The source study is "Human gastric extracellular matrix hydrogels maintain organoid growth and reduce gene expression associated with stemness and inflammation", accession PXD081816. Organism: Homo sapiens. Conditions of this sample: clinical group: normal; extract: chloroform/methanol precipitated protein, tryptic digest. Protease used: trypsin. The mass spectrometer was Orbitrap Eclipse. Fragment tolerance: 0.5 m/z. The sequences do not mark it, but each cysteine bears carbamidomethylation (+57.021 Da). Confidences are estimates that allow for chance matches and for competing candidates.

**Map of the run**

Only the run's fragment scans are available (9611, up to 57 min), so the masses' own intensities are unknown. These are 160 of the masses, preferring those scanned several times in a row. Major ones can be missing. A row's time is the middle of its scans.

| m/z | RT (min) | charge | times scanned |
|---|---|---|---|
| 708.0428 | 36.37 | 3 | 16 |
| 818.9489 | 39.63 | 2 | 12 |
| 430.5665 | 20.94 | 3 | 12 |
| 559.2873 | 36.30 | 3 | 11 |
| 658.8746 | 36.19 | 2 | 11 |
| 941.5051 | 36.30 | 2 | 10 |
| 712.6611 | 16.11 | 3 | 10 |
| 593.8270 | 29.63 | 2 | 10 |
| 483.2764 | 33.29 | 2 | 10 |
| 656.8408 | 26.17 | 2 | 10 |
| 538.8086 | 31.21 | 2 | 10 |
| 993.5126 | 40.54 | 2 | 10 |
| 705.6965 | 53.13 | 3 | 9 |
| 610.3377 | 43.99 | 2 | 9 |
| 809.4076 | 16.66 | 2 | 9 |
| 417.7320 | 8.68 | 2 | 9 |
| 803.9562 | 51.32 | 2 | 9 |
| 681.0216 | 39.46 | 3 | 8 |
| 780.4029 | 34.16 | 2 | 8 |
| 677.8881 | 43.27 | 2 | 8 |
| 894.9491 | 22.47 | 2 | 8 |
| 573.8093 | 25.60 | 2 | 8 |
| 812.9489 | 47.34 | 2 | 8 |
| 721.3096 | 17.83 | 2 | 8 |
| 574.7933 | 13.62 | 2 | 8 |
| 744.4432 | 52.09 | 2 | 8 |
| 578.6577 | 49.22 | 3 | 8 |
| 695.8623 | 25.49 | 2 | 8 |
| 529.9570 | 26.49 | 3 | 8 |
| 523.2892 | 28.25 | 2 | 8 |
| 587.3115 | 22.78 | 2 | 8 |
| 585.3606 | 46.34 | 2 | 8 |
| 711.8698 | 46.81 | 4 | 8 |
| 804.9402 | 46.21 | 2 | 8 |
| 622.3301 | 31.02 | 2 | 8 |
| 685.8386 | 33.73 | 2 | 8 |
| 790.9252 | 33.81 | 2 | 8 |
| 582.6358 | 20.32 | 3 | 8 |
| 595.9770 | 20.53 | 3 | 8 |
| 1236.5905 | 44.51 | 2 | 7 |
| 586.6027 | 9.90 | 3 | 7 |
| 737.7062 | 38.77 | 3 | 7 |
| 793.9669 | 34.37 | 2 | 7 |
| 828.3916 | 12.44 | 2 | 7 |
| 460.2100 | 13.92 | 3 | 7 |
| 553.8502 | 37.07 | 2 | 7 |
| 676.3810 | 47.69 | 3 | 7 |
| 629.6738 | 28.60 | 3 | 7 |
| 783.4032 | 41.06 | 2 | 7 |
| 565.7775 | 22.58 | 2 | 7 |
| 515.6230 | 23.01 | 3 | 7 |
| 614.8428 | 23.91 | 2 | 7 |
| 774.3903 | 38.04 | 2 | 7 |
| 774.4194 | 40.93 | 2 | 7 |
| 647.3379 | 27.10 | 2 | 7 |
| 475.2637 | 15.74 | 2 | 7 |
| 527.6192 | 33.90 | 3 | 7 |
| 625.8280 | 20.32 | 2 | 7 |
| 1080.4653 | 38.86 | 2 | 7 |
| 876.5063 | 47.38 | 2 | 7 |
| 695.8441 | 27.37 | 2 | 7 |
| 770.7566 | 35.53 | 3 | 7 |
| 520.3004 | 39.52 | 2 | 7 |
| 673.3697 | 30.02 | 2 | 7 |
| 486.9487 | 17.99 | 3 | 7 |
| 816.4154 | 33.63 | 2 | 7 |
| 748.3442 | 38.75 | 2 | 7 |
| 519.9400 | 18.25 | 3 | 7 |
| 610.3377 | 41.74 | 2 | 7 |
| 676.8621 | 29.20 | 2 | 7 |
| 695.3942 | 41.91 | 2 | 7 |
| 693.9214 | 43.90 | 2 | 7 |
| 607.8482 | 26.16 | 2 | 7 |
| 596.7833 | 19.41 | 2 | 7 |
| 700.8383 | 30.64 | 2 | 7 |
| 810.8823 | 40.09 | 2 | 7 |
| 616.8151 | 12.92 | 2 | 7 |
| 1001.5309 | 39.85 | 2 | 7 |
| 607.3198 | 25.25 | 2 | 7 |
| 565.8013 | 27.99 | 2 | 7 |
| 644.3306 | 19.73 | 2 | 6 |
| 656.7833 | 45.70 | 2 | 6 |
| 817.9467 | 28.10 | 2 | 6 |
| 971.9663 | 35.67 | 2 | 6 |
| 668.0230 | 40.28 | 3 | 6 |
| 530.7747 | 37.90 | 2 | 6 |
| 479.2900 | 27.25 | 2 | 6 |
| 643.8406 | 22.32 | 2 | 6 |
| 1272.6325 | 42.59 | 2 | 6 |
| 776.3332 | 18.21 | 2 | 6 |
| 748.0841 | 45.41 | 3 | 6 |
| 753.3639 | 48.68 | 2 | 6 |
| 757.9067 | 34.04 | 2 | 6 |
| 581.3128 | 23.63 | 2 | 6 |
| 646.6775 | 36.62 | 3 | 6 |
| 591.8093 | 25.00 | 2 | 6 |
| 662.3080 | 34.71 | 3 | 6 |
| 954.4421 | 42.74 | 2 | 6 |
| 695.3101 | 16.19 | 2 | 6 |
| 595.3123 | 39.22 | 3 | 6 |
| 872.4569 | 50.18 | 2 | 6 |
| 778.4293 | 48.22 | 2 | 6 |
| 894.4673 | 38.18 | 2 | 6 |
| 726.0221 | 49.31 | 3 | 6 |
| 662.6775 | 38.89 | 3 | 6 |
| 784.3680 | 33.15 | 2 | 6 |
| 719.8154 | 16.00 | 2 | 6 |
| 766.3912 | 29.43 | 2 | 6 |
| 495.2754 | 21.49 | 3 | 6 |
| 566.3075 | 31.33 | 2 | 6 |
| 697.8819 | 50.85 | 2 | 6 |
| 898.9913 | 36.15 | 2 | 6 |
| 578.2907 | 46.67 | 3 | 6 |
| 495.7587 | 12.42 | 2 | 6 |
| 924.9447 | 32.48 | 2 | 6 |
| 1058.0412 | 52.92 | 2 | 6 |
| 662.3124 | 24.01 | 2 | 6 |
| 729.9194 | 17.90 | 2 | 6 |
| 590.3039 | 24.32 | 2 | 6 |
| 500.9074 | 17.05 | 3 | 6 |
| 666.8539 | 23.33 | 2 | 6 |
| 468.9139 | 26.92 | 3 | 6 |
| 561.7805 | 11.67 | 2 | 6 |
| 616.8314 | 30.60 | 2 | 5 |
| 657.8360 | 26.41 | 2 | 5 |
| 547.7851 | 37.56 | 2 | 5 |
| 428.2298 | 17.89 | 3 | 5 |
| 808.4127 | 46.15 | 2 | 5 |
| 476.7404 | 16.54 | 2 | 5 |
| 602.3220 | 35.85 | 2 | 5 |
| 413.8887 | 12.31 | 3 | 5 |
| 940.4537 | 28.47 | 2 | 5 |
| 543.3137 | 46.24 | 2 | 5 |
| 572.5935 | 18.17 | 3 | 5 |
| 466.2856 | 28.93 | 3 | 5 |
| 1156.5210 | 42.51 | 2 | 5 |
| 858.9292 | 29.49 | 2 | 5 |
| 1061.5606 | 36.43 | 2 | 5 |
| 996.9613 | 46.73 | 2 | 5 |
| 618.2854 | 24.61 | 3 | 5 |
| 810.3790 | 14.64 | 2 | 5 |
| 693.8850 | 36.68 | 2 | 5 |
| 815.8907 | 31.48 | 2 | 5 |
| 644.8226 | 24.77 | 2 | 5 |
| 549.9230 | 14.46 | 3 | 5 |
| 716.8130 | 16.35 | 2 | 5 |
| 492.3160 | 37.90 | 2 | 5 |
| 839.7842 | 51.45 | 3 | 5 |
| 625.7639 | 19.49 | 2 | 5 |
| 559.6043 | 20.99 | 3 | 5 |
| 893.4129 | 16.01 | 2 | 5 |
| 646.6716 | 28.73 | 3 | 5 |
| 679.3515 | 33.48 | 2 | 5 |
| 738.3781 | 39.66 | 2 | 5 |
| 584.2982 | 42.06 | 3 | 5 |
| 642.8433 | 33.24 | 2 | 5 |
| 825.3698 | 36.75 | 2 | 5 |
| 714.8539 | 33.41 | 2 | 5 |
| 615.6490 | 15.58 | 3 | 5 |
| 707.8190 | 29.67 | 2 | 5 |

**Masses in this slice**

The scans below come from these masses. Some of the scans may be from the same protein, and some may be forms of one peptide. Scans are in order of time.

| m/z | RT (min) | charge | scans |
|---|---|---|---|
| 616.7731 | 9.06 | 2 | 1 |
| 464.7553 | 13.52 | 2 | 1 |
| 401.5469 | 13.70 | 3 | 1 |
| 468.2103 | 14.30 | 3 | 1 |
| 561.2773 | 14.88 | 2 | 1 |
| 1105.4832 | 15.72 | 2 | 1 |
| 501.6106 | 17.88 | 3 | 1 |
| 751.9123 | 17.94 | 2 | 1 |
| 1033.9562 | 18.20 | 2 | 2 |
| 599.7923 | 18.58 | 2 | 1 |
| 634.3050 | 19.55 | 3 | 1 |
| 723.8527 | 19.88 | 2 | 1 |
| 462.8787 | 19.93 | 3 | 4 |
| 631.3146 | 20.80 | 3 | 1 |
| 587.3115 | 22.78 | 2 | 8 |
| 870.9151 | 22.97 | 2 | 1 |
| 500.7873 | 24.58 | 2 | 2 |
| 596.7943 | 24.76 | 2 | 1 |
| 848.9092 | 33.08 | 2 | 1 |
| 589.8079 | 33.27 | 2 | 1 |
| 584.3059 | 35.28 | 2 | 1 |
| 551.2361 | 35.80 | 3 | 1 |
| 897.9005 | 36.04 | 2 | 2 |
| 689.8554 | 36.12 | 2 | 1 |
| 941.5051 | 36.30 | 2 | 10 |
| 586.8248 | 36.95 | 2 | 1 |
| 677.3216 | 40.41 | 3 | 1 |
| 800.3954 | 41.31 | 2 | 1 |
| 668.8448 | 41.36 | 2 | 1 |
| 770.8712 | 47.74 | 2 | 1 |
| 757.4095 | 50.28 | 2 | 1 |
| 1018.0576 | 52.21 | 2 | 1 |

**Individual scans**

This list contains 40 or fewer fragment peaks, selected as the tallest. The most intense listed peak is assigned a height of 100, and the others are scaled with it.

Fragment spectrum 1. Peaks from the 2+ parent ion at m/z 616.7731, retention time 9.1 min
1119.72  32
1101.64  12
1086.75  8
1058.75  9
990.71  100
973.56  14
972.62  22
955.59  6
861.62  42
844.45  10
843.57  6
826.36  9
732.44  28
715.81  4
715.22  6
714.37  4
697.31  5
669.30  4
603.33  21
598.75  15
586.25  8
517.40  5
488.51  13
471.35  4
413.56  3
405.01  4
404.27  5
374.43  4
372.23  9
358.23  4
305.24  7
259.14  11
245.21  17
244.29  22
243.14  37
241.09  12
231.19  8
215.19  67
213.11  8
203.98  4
Possible sequences:
  GADQEEDEALR [99%]
Ion assignments: b4 372.23, y4-NH3 471.35, y4 488.51, y5 603.33, y6 732.44, y7-H2O 843.57, y7-NH3 844.45, y7 861.62, y8-NH3 972.62, y8-NH3 13C 973.56, b10 1058.75, y9-H2O 1086.75

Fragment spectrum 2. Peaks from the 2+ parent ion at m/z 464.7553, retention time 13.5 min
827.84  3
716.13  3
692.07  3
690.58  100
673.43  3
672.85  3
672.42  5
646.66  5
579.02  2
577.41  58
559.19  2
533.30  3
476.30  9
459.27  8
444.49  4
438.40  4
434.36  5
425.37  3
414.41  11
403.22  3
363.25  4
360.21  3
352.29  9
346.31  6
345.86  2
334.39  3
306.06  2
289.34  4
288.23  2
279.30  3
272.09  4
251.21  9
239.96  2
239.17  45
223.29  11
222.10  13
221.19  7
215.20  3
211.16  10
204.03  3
Possible sequences:
  THLTIGMR [99%]
Ion assignments: a2 211.16, b2-H2O 221.19, b2 239.17, y2-H2O 288.23, b3-H2O 334.39, y6++ 345.86, b3 352.29, y3 363.25, y7++ 414.41, y4-NH3 459.27, y4 476.30, y5 577.41, y6-H2O 672.42, y6 690.58

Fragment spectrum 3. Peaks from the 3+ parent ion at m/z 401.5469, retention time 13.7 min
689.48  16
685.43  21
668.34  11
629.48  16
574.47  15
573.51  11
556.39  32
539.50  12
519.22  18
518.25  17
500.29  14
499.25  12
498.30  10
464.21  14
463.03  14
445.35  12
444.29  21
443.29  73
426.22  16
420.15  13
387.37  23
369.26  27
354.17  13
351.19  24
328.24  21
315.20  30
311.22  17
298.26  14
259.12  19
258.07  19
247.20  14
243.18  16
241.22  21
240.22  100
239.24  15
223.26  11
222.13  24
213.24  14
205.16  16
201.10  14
Possible sequences:
  QNSIIEELEK [80%]
  EANEEIEKLK [10%]
Ion assignments (top candidate): b2 243.18, y5-H2O++ 315.20, b4-NH3 426.22, b4 443.29, b4 13C 444.29, y4-H2O 500.29, y4 518.25, b5 556.39, b6 685.43

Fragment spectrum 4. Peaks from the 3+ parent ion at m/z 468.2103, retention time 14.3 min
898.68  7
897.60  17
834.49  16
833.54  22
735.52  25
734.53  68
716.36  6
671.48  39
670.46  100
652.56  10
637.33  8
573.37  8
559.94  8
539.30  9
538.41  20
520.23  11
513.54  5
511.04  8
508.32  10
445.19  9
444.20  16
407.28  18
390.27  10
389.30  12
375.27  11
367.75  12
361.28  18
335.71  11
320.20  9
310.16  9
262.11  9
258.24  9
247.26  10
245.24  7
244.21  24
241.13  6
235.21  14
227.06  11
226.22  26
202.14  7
Possible sequences:
  MMDKYPEM[Oxidation]VSR [99%]
Ion assignments: a2 235.21, y2-H2O 244.21, y2 262.11, y3 361.28, y6++ 367.75, y4 508.32, y5 637.33, y6-H2O 716.36, y6 734.53, y6 13C 735.52, y7 897.60, y7 13C 898.68

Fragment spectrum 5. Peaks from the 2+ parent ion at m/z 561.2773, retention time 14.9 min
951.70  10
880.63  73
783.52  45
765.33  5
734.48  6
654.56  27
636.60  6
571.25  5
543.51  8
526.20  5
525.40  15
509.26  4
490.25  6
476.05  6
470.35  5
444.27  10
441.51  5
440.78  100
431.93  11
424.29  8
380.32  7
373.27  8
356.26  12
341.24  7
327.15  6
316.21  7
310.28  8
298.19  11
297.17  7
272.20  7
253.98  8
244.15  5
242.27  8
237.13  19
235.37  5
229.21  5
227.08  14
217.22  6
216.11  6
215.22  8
Possible sequences:
  GLAPEETNYK [99%]
Ion assignments: b3 242.27, y2 310.28, y3 424.29, y7-H2O++ 431.93, y7++ 440.78, y4 525.40, y5 654.56, y6 783.52, y7 880.63, y8 951.70

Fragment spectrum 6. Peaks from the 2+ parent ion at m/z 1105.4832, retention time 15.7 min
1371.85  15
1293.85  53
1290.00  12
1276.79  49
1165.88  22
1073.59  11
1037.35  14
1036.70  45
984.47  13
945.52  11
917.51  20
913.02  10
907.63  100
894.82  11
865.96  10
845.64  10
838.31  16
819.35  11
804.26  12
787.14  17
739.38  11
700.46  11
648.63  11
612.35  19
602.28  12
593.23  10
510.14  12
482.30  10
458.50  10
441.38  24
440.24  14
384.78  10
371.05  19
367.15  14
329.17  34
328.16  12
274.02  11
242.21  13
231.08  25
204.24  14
Possible sequences:
  DSQGDTEALQEEPSHQEGPR [90%]
Ion assignments: y3 329.17, y4-NH3 441.38, y4 458.50, y13++ 739.38, y14++ or b8 804.26, y8 907.63, b9 917.51, y9 1036.70, y10 1165.88, y11-NH3 1276.79, y11 1293.85

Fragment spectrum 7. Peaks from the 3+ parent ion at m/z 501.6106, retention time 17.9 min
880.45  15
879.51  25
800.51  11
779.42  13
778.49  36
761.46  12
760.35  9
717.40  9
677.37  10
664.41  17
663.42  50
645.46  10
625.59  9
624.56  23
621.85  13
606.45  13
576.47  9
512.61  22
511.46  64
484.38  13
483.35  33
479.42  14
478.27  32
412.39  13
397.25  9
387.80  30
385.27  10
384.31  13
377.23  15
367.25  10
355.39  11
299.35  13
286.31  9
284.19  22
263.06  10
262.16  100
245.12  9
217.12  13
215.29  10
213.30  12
Possible sequences:
  KVALVITDGQTDSR [99%]
Ion assignments: y2 262.16, b3 299.35, y3 377.23, b4 412.39, y4 478.27, y4 13C 479.42, b5 511.46, b5 13C 512.61, y5 606.45, b6 624.56, b6 13C 625.59, y6 663.42, y6 13C 664.41, y7-NH3 761.46, y7 778.49, y7 13C 779.42, y8 879.51, y8 13C 880.45

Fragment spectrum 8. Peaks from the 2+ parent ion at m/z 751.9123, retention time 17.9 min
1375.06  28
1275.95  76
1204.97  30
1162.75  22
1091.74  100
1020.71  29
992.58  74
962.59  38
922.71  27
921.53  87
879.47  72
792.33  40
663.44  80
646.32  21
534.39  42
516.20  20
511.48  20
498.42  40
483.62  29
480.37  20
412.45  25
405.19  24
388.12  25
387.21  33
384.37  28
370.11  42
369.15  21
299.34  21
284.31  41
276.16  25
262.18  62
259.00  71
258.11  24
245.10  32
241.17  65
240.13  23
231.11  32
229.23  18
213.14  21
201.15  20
Same neutral mass as scan 7, at another charge and at about the same time. Shared peaks include that scan's b3, b4, b5, y2, y6 and y8.
Possible sequences:
  KVALVITDGQTDSR [99%]
Ion assignments: y2 262.18, b3 299.34, a4 384.37, b4 412.45, a5 483.62, b5 511.48, y6-NH3 646.32, y6 663.44, y8 879.47, y9 992.58, y10 1091.74, y11 1204.97, y12 1275.95, y13 1375.06

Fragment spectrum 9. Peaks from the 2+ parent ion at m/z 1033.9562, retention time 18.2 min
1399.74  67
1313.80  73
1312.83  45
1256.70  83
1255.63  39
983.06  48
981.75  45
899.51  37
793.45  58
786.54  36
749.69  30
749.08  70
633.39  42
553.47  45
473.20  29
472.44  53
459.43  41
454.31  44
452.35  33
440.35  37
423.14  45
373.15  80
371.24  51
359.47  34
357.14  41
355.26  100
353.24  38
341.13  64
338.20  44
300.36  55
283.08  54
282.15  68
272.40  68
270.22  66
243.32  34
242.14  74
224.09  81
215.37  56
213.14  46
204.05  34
Possible sequences:
  VVATSLPSGGGCSTCGGCSPR [99%]
Ion assignments: b3 270.22, y2 272.40, y3 359.47, b4 371.24, b5-H2O 440.35, b6-H2O 553.47, y6 633.39, y15++ 749.08, y7 793.45, y18++ 899.51, y9 981.75, y12 1255.63, y13 1312.83, y14 1399.74

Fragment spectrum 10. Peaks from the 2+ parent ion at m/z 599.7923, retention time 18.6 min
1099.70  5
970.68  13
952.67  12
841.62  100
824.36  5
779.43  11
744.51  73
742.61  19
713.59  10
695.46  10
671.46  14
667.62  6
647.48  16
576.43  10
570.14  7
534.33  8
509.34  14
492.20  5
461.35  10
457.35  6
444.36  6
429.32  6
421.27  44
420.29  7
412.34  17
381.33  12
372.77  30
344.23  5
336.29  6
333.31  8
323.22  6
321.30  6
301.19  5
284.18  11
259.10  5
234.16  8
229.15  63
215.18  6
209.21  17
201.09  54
Possible sequences:
  VEEAM[Oxidation]FTSLR [99%]
Ion assignments: a2 201.09, b2 229.15, y7-H2O++ or b4-NH3 412.34, y7++ 421.27, b4 429.32, b5 576.43, a6 695.46, b7 824.36, y7 841.62, y8-H2O 952.67, y8 970.68, y9 1099.70

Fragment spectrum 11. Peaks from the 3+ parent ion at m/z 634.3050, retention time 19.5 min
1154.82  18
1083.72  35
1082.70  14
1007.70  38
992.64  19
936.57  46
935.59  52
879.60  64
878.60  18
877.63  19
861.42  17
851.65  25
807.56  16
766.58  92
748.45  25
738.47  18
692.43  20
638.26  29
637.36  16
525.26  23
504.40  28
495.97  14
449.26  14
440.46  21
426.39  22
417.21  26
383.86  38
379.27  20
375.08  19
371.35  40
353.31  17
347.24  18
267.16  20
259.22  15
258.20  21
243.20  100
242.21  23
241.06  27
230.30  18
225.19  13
Possible sequences:
  NQYIDLM[Oxidation]NQCRSSKK [90%]
Ion assignments: b2-H2O or y4++ 225.19, b2 243.20, y2-NH3 258.20, y4 449.26, b8-H2O++ or y8-NH3++ 495.97, y8++ 504.40, y12++ or y6-NH3 748.45, y8 1007.70

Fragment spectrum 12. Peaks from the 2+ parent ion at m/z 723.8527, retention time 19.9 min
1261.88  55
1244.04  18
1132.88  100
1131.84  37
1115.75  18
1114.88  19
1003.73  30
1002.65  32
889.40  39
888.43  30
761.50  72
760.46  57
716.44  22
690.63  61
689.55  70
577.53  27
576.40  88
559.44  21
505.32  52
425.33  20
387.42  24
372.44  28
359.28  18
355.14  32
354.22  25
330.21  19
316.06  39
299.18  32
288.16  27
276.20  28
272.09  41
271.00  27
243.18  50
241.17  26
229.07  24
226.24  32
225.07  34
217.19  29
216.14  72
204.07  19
Possible sequences:
  [Acetyl]-MAAWGCVAALGAAR [60%]
Ion assignments: y2-NH3 229.07, a3 288.16, y3-H2O 299.18, b3 316.06, b5 559.44, y9 888.43, b8 889.40, y11 1131.84

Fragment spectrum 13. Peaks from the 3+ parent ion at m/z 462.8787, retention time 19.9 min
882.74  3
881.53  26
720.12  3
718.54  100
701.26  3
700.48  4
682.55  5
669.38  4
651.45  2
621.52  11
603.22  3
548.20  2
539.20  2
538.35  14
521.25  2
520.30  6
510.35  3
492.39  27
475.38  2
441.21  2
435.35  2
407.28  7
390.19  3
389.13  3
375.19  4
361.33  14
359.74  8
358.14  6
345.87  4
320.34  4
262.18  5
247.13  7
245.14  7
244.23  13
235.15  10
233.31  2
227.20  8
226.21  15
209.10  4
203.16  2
Compared with scan 4, this peptide measures about 15.99 Da lighter. Shared peaks include that scan's y2 and y3. Shifted by that mass, divided by the ion's charge: that scan's y4 to 492.39, y5 to 621.52, y6 to 718.54, y6++ to 359.74, y7 to 881.53.
Possible sequences:
  MMDKYPEMVSR [98%]
Ion assignments: a2 235.15, y2-H2O 244.23, y2 262.18, y6++ 359.74, y3 361.33, y7++ 441.21, y4-NH3 475.38, y4 492.39, y5 621.52, b5-H2O 651.45, b5 669.38, y6-H2O 700.48, y6 718.54, y7 881.53

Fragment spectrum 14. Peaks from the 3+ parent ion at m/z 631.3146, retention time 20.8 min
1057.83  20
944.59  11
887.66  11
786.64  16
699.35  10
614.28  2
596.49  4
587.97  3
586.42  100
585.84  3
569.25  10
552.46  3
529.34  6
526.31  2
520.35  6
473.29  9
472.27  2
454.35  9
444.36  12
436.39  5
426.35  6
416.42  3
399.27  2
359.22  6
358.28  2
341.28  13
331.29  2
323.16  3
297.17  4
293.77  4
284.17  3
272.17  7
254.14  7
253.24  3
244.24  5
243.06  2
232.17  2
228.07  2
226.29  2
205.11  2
Possible sequences:
  RLM[Oxidation]DGEEPLPMLPSYK [35%]
  RLMDGEEPLPM[Oxidation]LPSYK [5%]
Ion assignments (top candidate): b2-NH3 253.24, b3-H2O 399.27, b9-H2O++ 520.35, b9++ 529.34, b10-NH3++ or b10-H2O++ 569.25, y10++ 587.97, b8 944.59

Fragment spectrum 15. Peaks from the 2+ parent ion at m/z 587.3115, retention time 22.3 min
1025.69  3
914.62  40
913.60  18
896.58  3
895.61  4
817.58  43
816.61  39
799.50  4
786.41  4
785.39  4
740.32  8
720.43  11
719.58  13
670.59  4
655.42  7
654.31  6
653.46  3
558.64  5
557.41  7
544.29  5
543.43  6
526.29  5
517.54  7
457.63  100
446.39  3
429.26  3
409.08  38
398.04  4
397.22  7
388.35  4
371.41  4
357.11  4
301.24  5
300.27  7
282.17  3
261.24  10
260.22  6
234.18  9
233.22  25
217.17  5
Possible sequences:
  GELESAQAQIK [50%]
Ion assignments: y2 260.22, b3-H2O 282.17, b3 300.27, y3-NH3 371.41, y3 388.35, b4 429.26, b9 914.62

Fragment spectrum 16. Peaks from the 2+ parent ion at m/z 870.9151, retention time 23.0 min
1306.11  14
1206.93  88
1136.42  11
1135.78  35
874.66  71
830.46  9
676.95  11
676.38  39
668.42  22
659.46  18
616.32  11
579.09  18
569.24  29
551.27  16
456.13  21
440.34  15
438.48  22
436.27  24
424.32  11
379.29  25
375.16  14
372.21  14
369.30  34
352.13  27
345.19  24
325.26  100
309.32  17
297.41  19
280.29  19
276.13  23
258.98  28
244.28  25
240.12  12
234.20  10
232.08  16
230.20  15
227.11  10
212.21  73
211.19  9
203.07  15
Possible sequences:
  M[Oxidation]QCVATCPTPPLPPR [99%]
Ion assignments: b2-NH3 258.98, b2 276.13, y3 369.30, b3 436.27, y6-NH3 659.46, y6 676.38, y8 874.66, y10 1135.78, y11 1206.93

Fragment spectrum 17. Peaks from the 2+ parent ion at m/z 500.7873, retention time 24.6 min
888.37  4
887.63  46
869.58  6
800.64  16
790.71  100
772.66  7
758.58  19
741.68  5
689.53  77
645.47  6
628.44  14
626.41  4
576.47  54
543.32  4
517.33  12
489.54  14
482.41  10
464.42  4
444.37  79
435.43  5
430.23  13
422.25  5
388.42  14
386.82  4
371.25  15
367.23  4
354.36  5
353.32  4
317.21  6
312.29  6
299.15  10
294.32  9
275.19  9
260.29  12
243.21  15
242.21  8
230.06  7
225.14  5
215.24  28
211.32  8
Possible sequences:
  IELQEIAGK [99%]
Ion assignments: a2 215.24, b2-H2O 225.14, b2 243.21, y3 275.19, y4 388.42, y8++ 444.37, y5 517.33, y6-NH3 628.44, y6 645.47, y7 758.58, y8-H2O 869.58, y8 887.63

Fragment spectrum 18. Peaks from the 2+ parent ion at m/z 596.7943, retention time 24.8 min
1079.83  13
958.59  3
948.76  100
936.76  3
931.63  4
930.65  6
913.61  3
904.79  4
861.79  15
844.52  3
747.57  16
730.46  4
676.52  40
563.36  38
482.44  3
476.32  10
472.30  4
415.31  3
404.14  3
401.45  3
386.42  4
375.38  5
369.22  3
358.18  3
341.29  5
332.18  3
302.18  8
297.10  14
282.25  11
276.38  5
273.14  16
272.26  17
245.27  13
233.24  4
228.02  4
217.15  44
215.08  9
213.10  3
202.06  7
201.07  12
Possible sequences:
  [Acetyl]-MASMAAAIAASR [98%]
Ion assignments: a2 217.15, b2 245.27, b3 332.18, y4-H2O 386.42, b7 676.52, y8 730.46, y9-NH3 844.52, y9 861.79, b10-H2O 913.61, y10-H2O 930.65, y10 948.76

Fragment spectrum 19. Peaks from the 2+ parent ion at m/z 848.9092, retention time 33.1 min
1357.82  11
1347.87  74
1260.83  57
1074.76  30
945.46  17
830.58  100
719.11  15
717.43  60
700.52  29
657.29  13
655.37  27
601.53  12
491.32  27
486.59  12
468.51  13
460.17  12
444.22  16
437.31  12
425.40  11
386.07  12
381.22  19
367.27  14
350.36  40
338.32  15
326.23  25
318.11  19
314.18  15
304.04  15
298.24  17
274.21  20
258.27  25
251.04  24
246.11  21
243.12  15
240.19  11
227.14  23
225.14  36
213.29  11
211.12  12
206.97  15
Possible sequences:
  VLHSWEDIPEVGCR [99%]
Ion assignments: b2 213.29, y2-NH3 318.11, b3 350.36, b4 437.31, y4 491.32, y6-NH3 700.52, y6 717.43, y7 830.58, y8 945.46, y9 1074.76, y10 1260.83, y11 1347.87

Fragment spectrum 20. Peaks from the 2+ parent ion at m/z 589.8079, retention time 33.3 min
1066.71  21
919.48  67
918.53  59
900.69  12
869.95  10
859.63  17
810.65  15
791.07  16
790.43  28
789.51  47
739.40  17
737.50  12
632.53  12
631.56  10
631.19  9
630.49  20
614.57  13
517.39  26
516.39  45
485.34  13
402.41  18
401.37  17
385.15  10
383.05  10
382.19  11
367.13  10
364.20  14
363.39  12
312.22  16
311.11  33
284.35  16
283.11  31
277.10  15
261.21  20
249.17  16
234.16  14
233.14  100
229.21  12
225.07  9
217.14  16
Possible sequences:
  [Acetyl]-M[Oxidation]AESGKEKIK [99%]
Ion assignments: a2 233.14, b2 261.21, y4 517.39, y7 789.51, y7 13C 790.43, y8 918.53, b8 919.48

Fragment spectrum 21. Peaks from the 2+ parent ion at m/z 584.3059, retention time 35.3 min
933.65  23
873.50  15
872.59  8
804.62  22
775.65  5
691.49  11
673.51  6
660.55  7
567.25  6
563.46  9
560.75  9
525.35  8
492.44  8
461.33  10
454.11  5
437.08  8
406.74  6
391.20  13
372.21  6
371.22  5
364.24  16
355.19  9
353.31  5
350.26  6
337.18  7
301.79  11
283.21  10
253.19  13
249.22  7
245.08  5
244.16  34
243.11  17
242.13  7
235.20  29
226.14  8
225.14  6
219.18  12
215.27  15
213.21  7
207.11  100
Possible sequences:
  SFEIQATFPK [99%]
Ion assignments: a2 207.11, b2 235.20, y2 244.16, b3 364.24, y3 391.20, y4 492.44, y5 563.46, y6-H2O 673.51, y6 691.49, y7 804.62, y8 933.65

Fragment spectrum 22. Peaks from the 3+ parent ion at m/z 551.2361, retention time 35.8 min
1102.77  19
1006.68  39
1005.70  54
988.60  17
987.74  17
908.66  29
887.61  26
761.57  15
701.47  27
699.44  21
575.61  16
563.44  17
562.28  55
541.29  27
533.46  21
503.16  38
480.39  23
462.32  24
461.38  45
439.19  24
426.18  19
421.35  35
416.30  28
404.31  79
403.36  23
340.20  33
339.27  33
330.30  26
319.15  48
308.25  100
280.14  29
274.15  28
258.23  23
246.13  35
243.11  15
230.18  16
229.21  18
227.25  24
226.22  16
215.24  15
Possible sequences:
  M[Oxidation]GTEKESPEPDCQK [90%]
Ion assignments: y2-NH3 258.23, b8++ 439.19, b9++ 503.16

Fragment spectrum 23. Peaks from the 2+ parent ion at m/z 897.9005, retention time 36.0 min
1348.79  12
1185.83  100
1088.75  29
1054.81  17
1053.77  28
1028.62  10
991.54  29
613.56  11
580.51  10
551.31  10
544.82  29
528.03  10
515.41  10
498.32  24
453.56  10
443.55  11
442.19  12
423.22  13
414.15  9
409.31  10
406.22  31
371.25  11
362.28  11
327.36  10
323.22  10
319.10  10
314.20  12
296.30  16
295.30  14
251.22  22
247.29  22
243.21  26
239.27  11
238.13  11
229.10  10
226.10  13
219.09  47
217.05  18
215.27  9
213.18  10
Possible sequences:
  GFNQYPPPMLEDACR [90%]
Ion assignments: b3 319.10, y3 406.22, y9++ 544.82, y8 991.54, y9 1088.75, y10 1185.83, y11 1348.79

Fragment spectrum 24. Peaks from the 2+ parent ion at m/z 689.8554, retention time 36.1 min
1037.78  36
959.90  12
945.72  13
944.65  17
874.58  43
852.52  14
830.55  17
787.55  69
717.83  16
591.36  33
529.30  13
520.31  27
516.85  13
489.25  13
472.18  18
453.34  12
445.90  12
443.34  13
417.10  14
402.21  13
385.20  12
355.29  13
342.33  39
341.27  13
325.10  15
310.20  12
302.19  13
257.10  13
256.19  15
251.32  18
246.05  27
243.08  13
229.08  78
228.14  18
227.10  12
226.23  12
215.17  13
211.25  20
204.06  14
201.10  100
Possible sequences:
  DLLYSPVAGQMGK [99%]
Ion assignments: a2 201.10, b2-H2O 211.25, b2 229.08, b3 342.33, y5 520.31, y6 591.36, y8 787.55, y9 874.58, y10 1037.78

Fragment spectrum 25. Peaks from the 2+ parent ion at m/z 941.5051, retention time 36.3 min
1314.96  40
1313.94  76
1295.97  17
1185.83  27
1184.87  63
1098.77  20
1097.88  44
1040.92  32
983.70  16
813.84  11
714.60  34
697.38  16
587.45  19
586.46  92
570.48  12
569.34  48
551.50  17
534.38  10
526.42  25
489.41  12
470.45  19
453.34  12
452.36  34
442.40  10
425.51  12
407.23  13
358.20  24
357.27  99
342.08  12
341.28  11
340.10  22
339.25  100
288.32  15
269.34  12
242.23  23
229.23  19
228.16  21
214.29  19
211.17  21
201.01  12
Possible sequences:
  DIKLENLMLDKDGHIK [45%]
  DLKLENLMLDKDGHIK [45%]
Ion assignments (top candidate): b2-H2O 211.17, y2-H2O 242.23, b3-H2O 339.25, b3 357.27, b3 13C 358.20, a4 442.40, b4-H2O 452.36, b4 470.45, y5-H2O 551.50, y5 569.34, y5 13C 570.48, y6 697.38, b11-H2O 1295.97, b11 1313.94, b11 13C 1314.96

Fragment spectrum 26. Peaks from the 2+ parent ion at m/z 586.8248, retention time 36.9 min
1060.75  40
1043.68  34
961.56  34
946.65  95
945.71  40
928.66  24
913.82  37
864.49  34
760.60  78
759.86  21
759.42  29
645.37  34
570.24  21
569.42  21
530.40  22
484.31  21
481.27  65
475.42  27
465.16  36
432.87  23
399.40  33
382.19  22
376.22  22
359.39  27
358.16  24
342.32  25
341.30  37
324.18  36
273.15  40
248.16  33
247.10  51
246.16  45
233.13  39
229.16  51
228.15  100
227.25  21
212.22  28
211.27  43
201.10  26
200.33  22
Possible sequences:
  LNIFPDGGIAR [99%]
Ion assignments: a2 200.33, b2-NH3 211.27, b2 228.15, y2 246.16, b3-NH3 324.18, b3 341.30, y3 359.39, y10++ 530.40, y6-H2O 570.24, y9-NH3 928.66, y9 945.71

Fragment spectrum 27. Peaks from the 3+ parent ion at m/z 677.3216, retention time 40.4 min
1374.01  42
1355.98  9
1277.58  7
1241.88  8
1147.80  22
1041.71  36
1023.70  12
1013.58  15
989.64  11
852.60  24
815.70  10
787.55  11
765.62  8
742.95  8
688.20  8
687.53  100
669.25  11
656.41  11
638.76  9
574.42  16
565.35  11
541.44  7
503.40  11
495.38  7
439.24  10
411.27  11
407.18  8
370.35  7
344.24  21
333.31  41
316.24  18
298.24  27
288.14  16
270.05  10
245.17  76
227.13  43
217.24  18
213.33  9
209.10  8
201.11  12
Possible sequences:
  SLSLCNM[Oxidation]FLDEMAKQAR [50%]
  SLSLCNMFLDEM[Oxidation]AKQAR [40%]
Ion assignments (top candidate): b2 201.11, b3-H2O 270.05, b3 288.14, y11-H2O++ 669.25, y13++ 815.70

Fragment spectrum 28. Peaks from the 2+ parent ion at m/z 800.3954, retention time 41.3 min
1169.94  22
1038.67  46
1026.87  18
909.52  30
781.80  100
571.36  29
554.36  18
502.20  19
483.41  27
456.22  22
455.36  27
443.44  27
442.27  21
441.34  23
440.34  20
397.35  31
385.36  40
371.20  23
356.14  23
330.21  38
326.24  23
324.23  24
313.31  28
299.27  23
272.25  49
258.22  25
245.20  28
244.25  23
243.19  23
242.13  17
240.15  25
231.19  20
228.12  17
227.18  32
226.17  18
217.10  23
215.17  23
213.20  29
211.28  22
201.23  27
Possible sequences:
  AEETMEQPLWIPR [99%]
Ion assignments: b2 201.23, y2 272.25, b3 330.21, y3 385.36, y7++ 455.36, y4-NH3 554.36, y4 571.36, y6 781.80, y7 909.52, y8 1038.67

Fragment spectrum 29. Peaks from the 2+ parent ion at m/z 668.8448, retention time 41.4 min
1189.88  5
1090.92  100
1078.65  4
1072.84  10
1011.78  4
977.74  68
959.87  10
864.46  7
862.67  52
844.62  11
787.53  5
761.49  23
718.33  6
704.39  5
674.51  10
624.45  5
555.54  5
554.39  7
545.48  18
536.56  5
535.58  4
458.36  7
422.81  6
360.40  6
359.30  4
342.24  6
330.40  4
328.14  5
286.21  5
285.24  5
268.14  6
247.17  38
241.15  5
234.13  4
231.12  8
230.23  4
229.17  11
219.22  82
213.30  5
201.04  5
Possible sequences:
  [Acetyl]-M[Oxidation]GLRTTKQMGR [35%]
  EESFGPIMVISK [20%]
Ion assignments (top candidate): a2 219.22, b2-H2O 229.17, b2 247.17, b3-H2O 342.24, b3 360.40, b6 718.33, y8-H2O 959.87, y8 977.74, y9-H2O 1072.84, y9 1090.92

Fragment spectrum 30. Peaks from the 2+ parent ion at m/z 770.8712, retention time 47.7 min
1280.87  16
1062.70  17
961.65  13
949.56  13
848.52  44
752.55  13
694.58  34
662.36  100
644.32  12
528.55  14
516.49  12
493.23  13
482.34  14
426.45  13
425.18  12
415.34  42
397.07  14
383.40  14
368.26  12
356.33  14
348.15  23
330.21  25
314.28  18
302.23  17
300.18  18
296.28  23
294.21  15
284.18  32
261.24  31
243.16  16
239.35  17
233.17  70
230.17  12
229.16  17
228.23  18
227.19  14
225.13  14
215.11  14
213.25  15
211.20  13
Possible sequences:
  FLSMTIWPSESDK [99%]
Ion assignments: a2 233.17, b2-H2O 243.16, b2 261.24, b3-H2O 330.21, b3 348.15, y7++ 425.18, y6-H2O 644.32, y6 662.36, y7 848.52, y8 961.65, y9 1062.70, y11 1280.87

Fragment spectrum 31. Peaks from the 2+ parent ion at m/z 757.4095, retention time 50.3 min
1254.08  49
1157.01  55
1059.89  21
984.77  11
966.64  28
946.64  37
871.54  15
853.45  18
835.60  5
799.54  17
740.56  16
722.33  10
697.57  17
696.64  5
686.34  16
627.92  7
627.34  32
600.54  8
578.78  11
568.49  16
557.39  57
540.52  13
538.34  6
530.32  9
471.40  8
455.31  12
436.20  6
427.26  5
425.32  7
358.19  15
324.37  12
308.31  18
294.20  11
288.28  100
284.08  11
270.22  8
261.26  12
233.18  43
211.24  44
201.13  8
Possible sequences:
  M[Oxidation]LLGHM[Oxidation]PTVELLK [60%]
  AELESMPPRKSLR [15%]
Ion assignments (top candidate): a2 233.18, b2 261.26, b6++ 358.19, a5 540.52, b5 568.49, y11++ 627.34, b6-H2O 697.57, y7 799.54, y8 946.64, y11 1254.08

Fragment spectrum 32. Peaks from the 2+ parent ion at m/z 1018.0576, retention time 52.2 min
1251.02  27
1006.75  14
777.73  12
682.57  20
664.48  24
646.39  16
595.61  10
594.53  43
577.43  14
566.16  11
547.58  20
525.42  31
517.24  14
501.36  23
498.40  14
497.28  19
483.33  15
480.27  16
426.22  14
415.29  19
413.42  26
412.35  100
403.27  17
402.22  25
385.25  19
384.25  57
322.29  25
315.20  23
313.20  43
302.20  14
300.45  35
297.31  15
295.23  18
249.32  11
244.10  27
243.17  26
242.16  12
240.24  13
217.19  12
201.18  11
Possible sequences:
  GKLLM[Oxidation]HFSVKTLEIQM[Oxidation]K [60%]
Ion assignments: a4 384.25, b4 412.35, b4 13C 413.42, y4-H2O 517.24, y5-H2O 646.39, y5 664.48, y8 1006.75

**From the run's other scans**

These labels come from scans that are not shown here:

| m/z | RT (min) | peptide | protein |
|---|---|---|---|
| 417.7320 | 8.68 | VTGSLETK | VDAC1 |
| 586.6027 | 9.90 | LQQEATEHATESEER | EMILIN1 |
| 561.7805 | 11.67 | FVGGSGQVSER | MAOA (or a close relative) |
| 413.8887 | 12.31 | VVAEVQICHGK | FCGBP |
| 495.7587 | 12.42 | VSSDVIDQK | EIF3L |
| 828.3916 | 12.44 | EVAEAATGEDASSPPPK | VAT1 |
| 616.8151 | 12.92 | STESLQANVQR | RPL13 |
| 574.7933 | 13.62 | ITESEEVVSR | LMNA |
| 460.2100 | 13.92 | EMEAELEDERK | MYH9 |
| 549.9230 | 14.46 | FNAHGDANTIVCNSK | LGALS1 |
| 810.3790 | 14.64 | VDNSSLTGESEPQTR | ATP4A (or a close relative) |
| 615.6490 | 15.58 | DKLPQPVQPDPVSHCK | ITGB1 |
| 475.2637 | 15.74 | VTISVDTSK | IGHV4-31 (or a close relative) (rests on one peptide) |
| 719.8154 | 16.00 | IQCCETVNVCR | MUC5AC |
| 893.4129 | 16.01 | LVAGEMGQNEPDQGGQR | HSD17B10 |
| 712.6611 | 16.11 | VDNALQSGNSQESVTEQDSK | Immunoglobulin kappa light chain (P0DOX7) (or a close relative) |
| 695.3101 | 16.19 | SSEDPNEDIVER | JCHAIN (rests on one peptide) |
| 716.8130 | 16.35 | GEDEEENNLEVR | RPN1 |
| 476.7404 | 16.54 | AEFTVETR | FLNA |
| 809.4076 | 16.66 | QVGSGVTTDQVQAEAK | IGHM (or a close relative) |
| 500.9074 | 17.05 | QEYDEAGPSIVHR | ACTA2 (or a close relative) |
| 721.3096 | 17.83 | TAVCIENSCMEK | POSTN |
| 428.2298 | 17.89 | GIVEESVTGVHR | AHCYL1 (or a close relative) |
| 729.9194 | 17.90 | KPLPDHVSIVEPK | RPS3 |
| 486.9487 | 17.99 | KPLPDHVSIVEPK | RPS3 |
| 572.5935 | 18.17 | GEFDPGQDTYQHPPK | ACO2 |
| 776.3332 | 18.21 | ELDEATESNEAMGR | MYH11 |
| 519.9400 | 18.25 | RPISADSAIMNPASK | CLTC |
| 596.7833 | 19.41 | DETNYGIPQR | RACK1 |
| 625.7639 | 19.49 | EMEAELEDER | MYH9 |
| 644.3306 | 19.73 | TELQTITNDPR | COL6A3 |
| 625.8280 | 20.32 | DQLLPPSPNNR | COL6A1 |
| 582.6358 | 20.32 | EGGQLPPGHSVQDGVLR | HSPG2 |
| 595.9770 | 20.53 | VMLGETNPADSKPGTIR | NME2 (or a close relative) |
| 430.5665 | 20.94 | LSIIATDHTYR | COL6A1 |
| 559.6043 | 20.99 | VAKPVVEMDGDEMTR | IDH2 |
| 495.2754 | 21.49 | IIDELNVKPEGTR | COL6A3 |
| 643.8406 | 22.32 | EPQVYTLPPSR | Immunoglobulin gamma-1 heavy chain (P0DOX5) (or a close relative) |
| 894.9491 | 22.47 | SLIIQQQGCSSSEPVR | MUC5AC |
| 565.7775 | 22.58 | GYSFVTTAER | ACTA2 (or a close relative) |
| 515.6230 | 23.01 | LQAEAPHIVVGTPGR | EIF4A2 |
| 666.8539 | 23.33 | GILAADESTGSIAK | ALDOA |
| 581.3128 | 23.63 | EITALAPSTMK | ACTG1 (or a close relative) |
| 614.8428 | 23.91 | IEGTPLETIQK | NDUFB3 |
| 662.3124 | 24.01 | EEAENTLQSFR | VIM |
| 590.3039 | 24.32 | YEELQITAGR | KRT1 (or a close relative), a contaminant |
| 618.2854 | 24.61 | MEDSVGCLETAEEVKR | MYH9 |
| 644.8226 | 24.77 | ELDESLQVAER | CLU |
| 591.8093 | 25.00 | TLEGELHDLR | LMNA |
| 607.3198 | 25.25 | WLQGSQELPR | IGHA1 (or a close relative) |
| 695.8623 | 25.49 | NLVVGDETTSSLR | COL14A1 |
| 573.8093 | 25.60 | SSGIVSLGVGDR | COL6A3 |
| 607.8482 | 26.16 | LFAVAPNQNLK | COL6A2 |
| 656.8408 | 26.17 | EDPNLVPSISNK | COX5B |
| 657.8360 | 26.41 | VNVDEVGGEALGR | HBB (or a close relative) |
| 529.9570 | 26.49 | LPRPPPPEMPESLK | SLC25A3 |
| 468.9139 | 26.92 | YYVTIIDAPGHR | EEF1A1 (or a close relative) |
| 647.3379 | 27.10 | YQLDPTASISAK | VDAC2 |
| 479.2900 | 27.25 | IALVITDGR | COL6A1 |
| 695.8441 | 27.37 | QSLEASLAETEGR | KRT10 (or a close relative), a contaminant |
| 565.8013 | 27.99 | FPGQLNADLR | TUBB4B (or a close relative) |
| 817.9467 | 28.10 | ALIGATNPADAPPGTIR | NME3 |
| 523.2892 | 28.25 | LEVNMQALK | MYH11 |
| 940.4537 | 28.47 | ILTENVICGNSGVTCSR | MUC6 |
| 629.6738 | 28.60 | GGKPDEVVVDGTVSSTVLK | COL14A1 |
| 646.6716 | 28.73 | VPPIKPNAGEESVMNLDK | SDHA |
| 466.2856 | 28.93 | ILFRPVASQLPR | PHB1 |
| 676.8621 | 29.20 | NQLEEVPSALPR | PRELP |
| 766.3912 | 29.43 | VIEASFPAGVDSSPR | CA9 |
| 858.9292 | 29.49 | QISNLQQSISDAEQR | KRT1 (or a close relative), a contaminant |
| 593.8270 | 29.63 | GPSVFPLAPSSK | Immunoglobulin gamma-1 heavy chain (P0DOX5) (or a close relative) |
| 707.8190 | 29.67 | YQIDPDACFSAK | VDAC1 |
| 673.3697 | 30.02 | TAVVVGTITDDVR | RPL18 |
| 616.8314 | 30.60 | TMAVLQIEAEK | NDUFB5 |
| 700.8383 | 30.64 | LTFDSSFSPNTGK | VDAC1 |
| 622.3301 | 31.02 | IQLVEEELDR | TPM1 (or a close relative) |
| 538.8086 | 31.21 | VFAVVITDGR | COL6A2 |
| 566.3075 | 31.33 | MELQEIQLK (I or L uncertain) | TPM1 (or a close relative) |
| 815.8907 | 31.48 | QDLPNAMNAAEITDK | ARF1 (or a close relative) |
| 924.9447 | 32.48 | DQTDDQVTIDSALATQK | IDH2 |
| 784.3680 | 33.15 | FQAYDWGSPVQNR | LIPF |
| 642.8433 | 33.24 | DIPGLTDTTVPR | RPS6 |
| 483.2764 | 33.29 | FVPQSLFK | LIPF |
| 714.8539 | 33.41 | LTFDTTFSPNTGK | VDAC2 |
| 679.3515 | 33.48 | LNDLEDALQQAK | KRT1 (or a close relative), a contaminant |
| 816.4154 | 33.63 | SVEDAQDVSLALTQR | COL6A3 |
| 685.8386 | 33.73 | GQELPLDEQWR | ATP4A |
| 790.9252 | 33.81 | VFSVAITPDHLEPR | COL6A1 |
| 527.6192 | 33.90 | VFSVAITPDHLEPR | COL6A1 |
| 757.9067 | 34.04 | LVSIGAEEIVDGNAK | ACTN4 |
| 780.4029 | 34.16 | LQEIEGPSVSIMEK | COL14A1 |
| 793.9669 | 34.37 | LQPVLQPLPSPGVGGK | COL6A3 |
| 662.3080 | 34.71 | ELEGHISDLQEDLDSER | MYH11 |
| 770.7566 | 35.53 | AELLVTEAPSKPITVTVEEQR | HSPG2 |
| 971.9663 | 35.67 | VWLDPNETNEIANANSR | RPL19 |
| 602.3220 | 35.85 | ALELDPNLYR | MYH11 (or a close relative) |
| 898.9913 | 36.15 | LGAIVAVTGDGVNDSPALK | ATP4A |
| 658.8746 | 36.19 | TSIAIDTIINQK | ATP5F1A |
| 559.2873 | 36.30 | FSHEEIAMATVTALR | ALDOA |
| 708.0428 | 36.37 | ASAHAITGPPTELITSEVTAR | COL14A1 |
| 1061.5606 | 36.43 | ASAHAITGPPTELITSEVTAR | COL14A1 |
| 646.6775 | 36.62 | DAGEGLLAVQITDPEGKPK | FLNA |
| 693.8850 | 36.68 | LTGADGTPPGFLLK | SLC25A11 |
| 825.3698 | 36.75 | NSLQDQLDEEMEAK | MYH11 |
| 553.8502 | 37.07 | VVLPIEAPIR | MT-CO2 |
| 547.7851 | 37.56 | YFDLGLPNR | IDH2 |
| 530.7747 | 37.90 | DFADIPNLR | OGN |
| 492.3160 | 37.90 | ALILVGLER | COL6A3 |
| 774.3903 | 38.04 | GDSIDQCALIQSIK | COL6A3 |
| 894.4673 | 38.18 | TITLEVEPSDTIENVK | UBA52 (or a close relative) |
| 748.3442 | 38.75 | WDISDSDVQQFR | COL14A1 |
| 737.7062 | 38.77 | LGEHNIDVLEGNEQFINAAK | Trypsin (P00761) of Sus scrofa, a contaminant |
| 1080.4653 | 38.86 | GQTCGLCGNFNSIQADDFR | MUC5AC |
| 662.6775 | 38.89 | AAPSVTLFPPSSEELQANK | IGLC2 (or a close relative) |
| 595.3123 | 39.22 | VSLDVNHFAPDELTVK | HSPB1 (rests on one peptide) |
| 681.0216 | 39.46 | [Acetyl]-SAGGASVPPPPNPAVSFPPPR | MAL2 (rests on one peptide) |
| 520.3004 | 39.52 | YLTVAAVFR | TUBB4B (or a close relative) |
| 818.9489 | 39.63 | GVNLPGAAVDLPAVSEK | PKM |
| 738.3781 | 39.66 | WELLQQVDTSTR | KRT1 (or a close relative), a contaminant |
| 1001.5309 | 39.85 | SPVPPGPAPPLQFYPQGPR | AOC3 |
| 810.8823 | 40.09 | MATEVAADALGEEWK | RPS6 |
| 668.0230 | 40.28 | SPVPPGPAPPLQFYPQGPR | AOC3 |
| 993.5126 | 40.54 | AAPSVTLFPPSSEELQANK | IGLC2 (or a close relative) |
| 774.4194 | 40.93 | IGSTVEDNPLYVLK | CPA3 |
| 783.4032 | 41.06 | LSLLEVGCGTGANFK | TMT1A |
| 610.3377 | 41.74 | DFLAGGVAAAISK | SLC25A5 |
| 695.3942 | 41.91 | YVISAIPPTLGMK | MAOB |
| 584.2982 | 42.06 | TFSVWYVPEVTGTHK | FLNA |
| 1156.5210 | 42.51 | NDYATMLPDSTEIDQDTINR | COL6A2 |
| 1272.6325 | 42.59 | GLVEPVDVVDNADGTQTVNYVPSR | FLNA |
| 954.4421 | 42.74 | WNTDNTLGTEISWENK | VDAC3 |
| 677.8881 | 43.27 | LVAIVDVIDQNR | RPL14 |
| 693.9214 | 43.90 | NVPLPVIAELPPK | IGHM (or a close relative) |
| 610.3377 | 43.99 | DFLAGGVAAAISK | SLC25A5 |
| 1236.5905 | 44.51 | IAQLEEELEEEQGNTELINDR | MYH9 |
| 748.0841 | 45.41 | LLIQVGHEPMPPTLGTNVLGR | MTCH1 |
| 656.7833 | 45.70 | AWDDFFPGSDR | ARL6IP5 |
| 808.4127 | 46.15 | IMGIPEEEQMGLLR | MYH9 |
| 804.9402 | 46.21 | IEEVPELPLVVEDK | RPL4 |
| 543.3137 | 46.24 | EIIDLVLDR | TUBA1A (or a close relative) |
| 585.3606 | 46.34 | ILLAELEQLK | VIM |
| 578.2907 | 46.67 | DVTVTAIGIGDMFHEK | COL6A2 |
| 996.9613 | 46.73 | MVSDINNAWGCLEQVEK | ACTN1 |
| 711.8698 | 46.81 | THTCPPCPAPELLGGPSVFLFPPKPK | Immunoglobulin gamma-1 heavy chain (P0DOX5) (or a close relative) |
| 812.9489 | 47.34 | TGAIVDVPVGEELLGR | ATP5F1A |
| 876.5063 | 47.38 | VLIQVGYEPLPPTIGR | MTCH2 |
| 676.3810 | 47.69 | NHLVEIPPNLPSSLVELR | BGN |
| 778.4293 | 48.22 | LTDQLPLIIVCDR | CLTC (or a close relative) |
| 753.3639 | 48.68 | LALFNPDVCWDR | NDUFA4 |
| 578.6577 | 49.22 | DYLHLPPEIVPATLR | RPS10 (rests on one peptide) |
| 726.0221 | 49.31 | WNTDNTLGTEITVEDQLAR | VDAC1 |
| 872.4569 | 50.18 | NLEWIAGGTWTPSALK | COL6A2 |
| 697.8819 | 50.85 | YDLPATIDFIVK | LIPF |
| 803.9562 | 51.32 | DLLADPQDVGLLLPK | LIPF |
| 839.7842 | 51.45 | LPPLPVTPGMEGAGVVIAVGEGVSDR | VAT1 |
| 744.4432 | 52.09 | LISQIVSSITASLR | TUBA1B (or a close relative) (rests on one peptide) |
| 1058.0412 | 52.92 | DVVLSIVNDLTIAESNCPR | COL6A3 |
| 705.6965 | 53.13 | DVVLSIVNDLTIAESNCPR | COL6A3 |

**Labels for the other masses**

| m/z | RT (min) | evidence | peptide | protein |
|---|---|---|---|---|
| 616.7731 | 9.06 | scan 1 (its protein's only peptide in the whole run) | GADQEEDEALR | MROH2A (rests on one peptide) |
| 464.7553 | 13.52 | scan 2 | THLTIGMR | COL6A5 |
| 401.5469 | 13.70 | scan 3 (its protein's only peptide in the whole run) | QNSIIEELEK (uncertain) | ANGPT2, if the peptide is right (rests on one peptide) |
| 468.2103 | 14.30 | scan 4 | MMDKYPEM[Oxidation]VSR | CPA3 |
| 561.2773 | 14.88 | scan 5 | GLAPEETNYK | CLDN18 |
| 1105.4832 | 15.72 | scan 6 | DSQGDTEALQEEPSHQEGPR | FER1L6 |
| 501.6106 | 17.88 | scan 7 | KVALVITDGQTDSR | COL28A1 |
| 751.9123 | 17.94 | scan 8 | KVALVITDGQTDSR | COL28A1 |
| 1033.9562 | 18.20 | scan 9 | VVATSLPSGGGCSTCGGCSPR | SIGLEC1 |
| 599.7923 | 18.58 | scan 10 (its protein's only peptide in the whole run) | VEEAM[Oxidation]FTSLR | DNAH6 (rests on one peptide) |
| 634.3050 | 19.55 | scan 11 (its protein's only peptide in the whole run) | NQYIDLM[Oxidation]NQCRSSKK | FAM91A1 (rests on one peptide) |
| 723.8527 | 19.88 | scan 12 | [Acetyl]-MAAWGCVAALGAAR (uncertain) | HDHD5, if the peptide is right |
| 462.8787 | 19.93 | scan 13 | MMDKYPEMVSR | CPA3 |
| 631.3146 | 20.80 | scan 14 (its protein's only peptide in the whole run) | RLM[Oxidation]DGEEPLPMLPSYK (only a guess) | TOP2A, if the peptide is right (rests on one peptide) |
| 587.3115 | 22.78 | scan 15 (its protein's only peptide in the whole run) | GELESAQAQIK (only a guess) | CEP135, if the peptide is right (rests on one peptide) |
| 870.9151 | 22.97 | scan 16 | M[Oxidation]QCVATCPTPPLPPR | MUC5AC |
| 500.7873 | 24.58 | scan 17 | IELQEIAGK | COL6A5 |
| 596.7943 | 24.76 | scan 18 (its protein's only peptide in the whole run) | [Acetyl]-MASMAAAIAASR | C1orf198 (rests on one peptide) |
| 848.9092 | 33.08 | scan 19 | VLHSWEDIPEVGCR | FER1L6 |
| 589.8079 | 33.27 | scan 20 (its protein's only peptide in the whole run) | [Acetyl]-M[Oxidation]AESGKEKIK | SPO16 (rests on one peptide) |
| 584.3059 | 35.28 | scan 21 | SFEIQATFPK | FER1L6 |
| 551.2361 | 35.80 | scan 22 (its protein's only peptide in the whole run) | M[Oxidation]GTEKESPEPDCQK | ACBD4 (rests on one peptide) |
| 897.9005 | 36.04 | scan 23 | GFNQYPPPMLEDACR | COL6A5 |
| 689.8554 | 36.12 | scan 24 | DLLYSPVAGQMGK | FER1L6 |
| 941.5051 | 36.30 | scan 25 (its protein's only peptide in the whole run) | DIKLENLMLDKDGHIK (I or L uncertain) | AKT2 (or a close relative) (rests on one peptide) |
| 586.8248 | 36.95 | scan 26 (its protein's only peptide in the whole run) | LNIFPDGGIAR | ALLC (rests on one peptide) |
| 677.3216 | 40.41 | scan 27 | SLSLCNM[Oxidation]FLDEMAKQAR (site uncertain) | NCKAP1 |
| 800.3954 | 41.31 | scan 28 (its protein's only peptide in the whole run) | AEETMEQPLWIPR | PAFAH2 (rests on one peptide) |
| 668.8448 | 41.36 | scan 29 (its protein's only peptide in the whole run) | [Acetyl]-M[Oxidation]GLRTTKQMGR (only a guess) | EDARADD, if the peptide is right (rests on one peptide) |
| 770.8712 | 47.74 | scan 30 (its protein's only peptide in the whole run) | FLSMTIWPSESDK | ATP8B1 (rests on one peptide) |
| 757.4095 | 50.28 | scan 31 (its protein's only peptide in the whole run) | M[Oxidation]LLGHM[Oxidation]PTVELLK (uncertain) | PCID2, if the peptide is right (rests on one peptide) |
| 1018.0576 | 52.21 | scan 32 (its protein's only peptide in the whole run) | GKLLM[Oxidation]HFSVKTLEIQM[Oxidation]K (uncertain) | CCDC168, if the peptide is right (rests on one peptide) |

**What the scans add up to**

- Scans 2, 17 and 23: 3 peptides of Collagen alpha-5(VI) chain (COL6A5, A8TX70). These scans cover residues 584-592, 1361-1368 and 2164-2178 of its 2615 residues.
- Scans 6, 19, 21 and 24: 4 peptides of Fer-1-like protein 6 (FER1L6, Q2WGJ9). These scans cover residues 26-45, 739-751, 1408-1417 and 1531-1544 of its 1857 residues.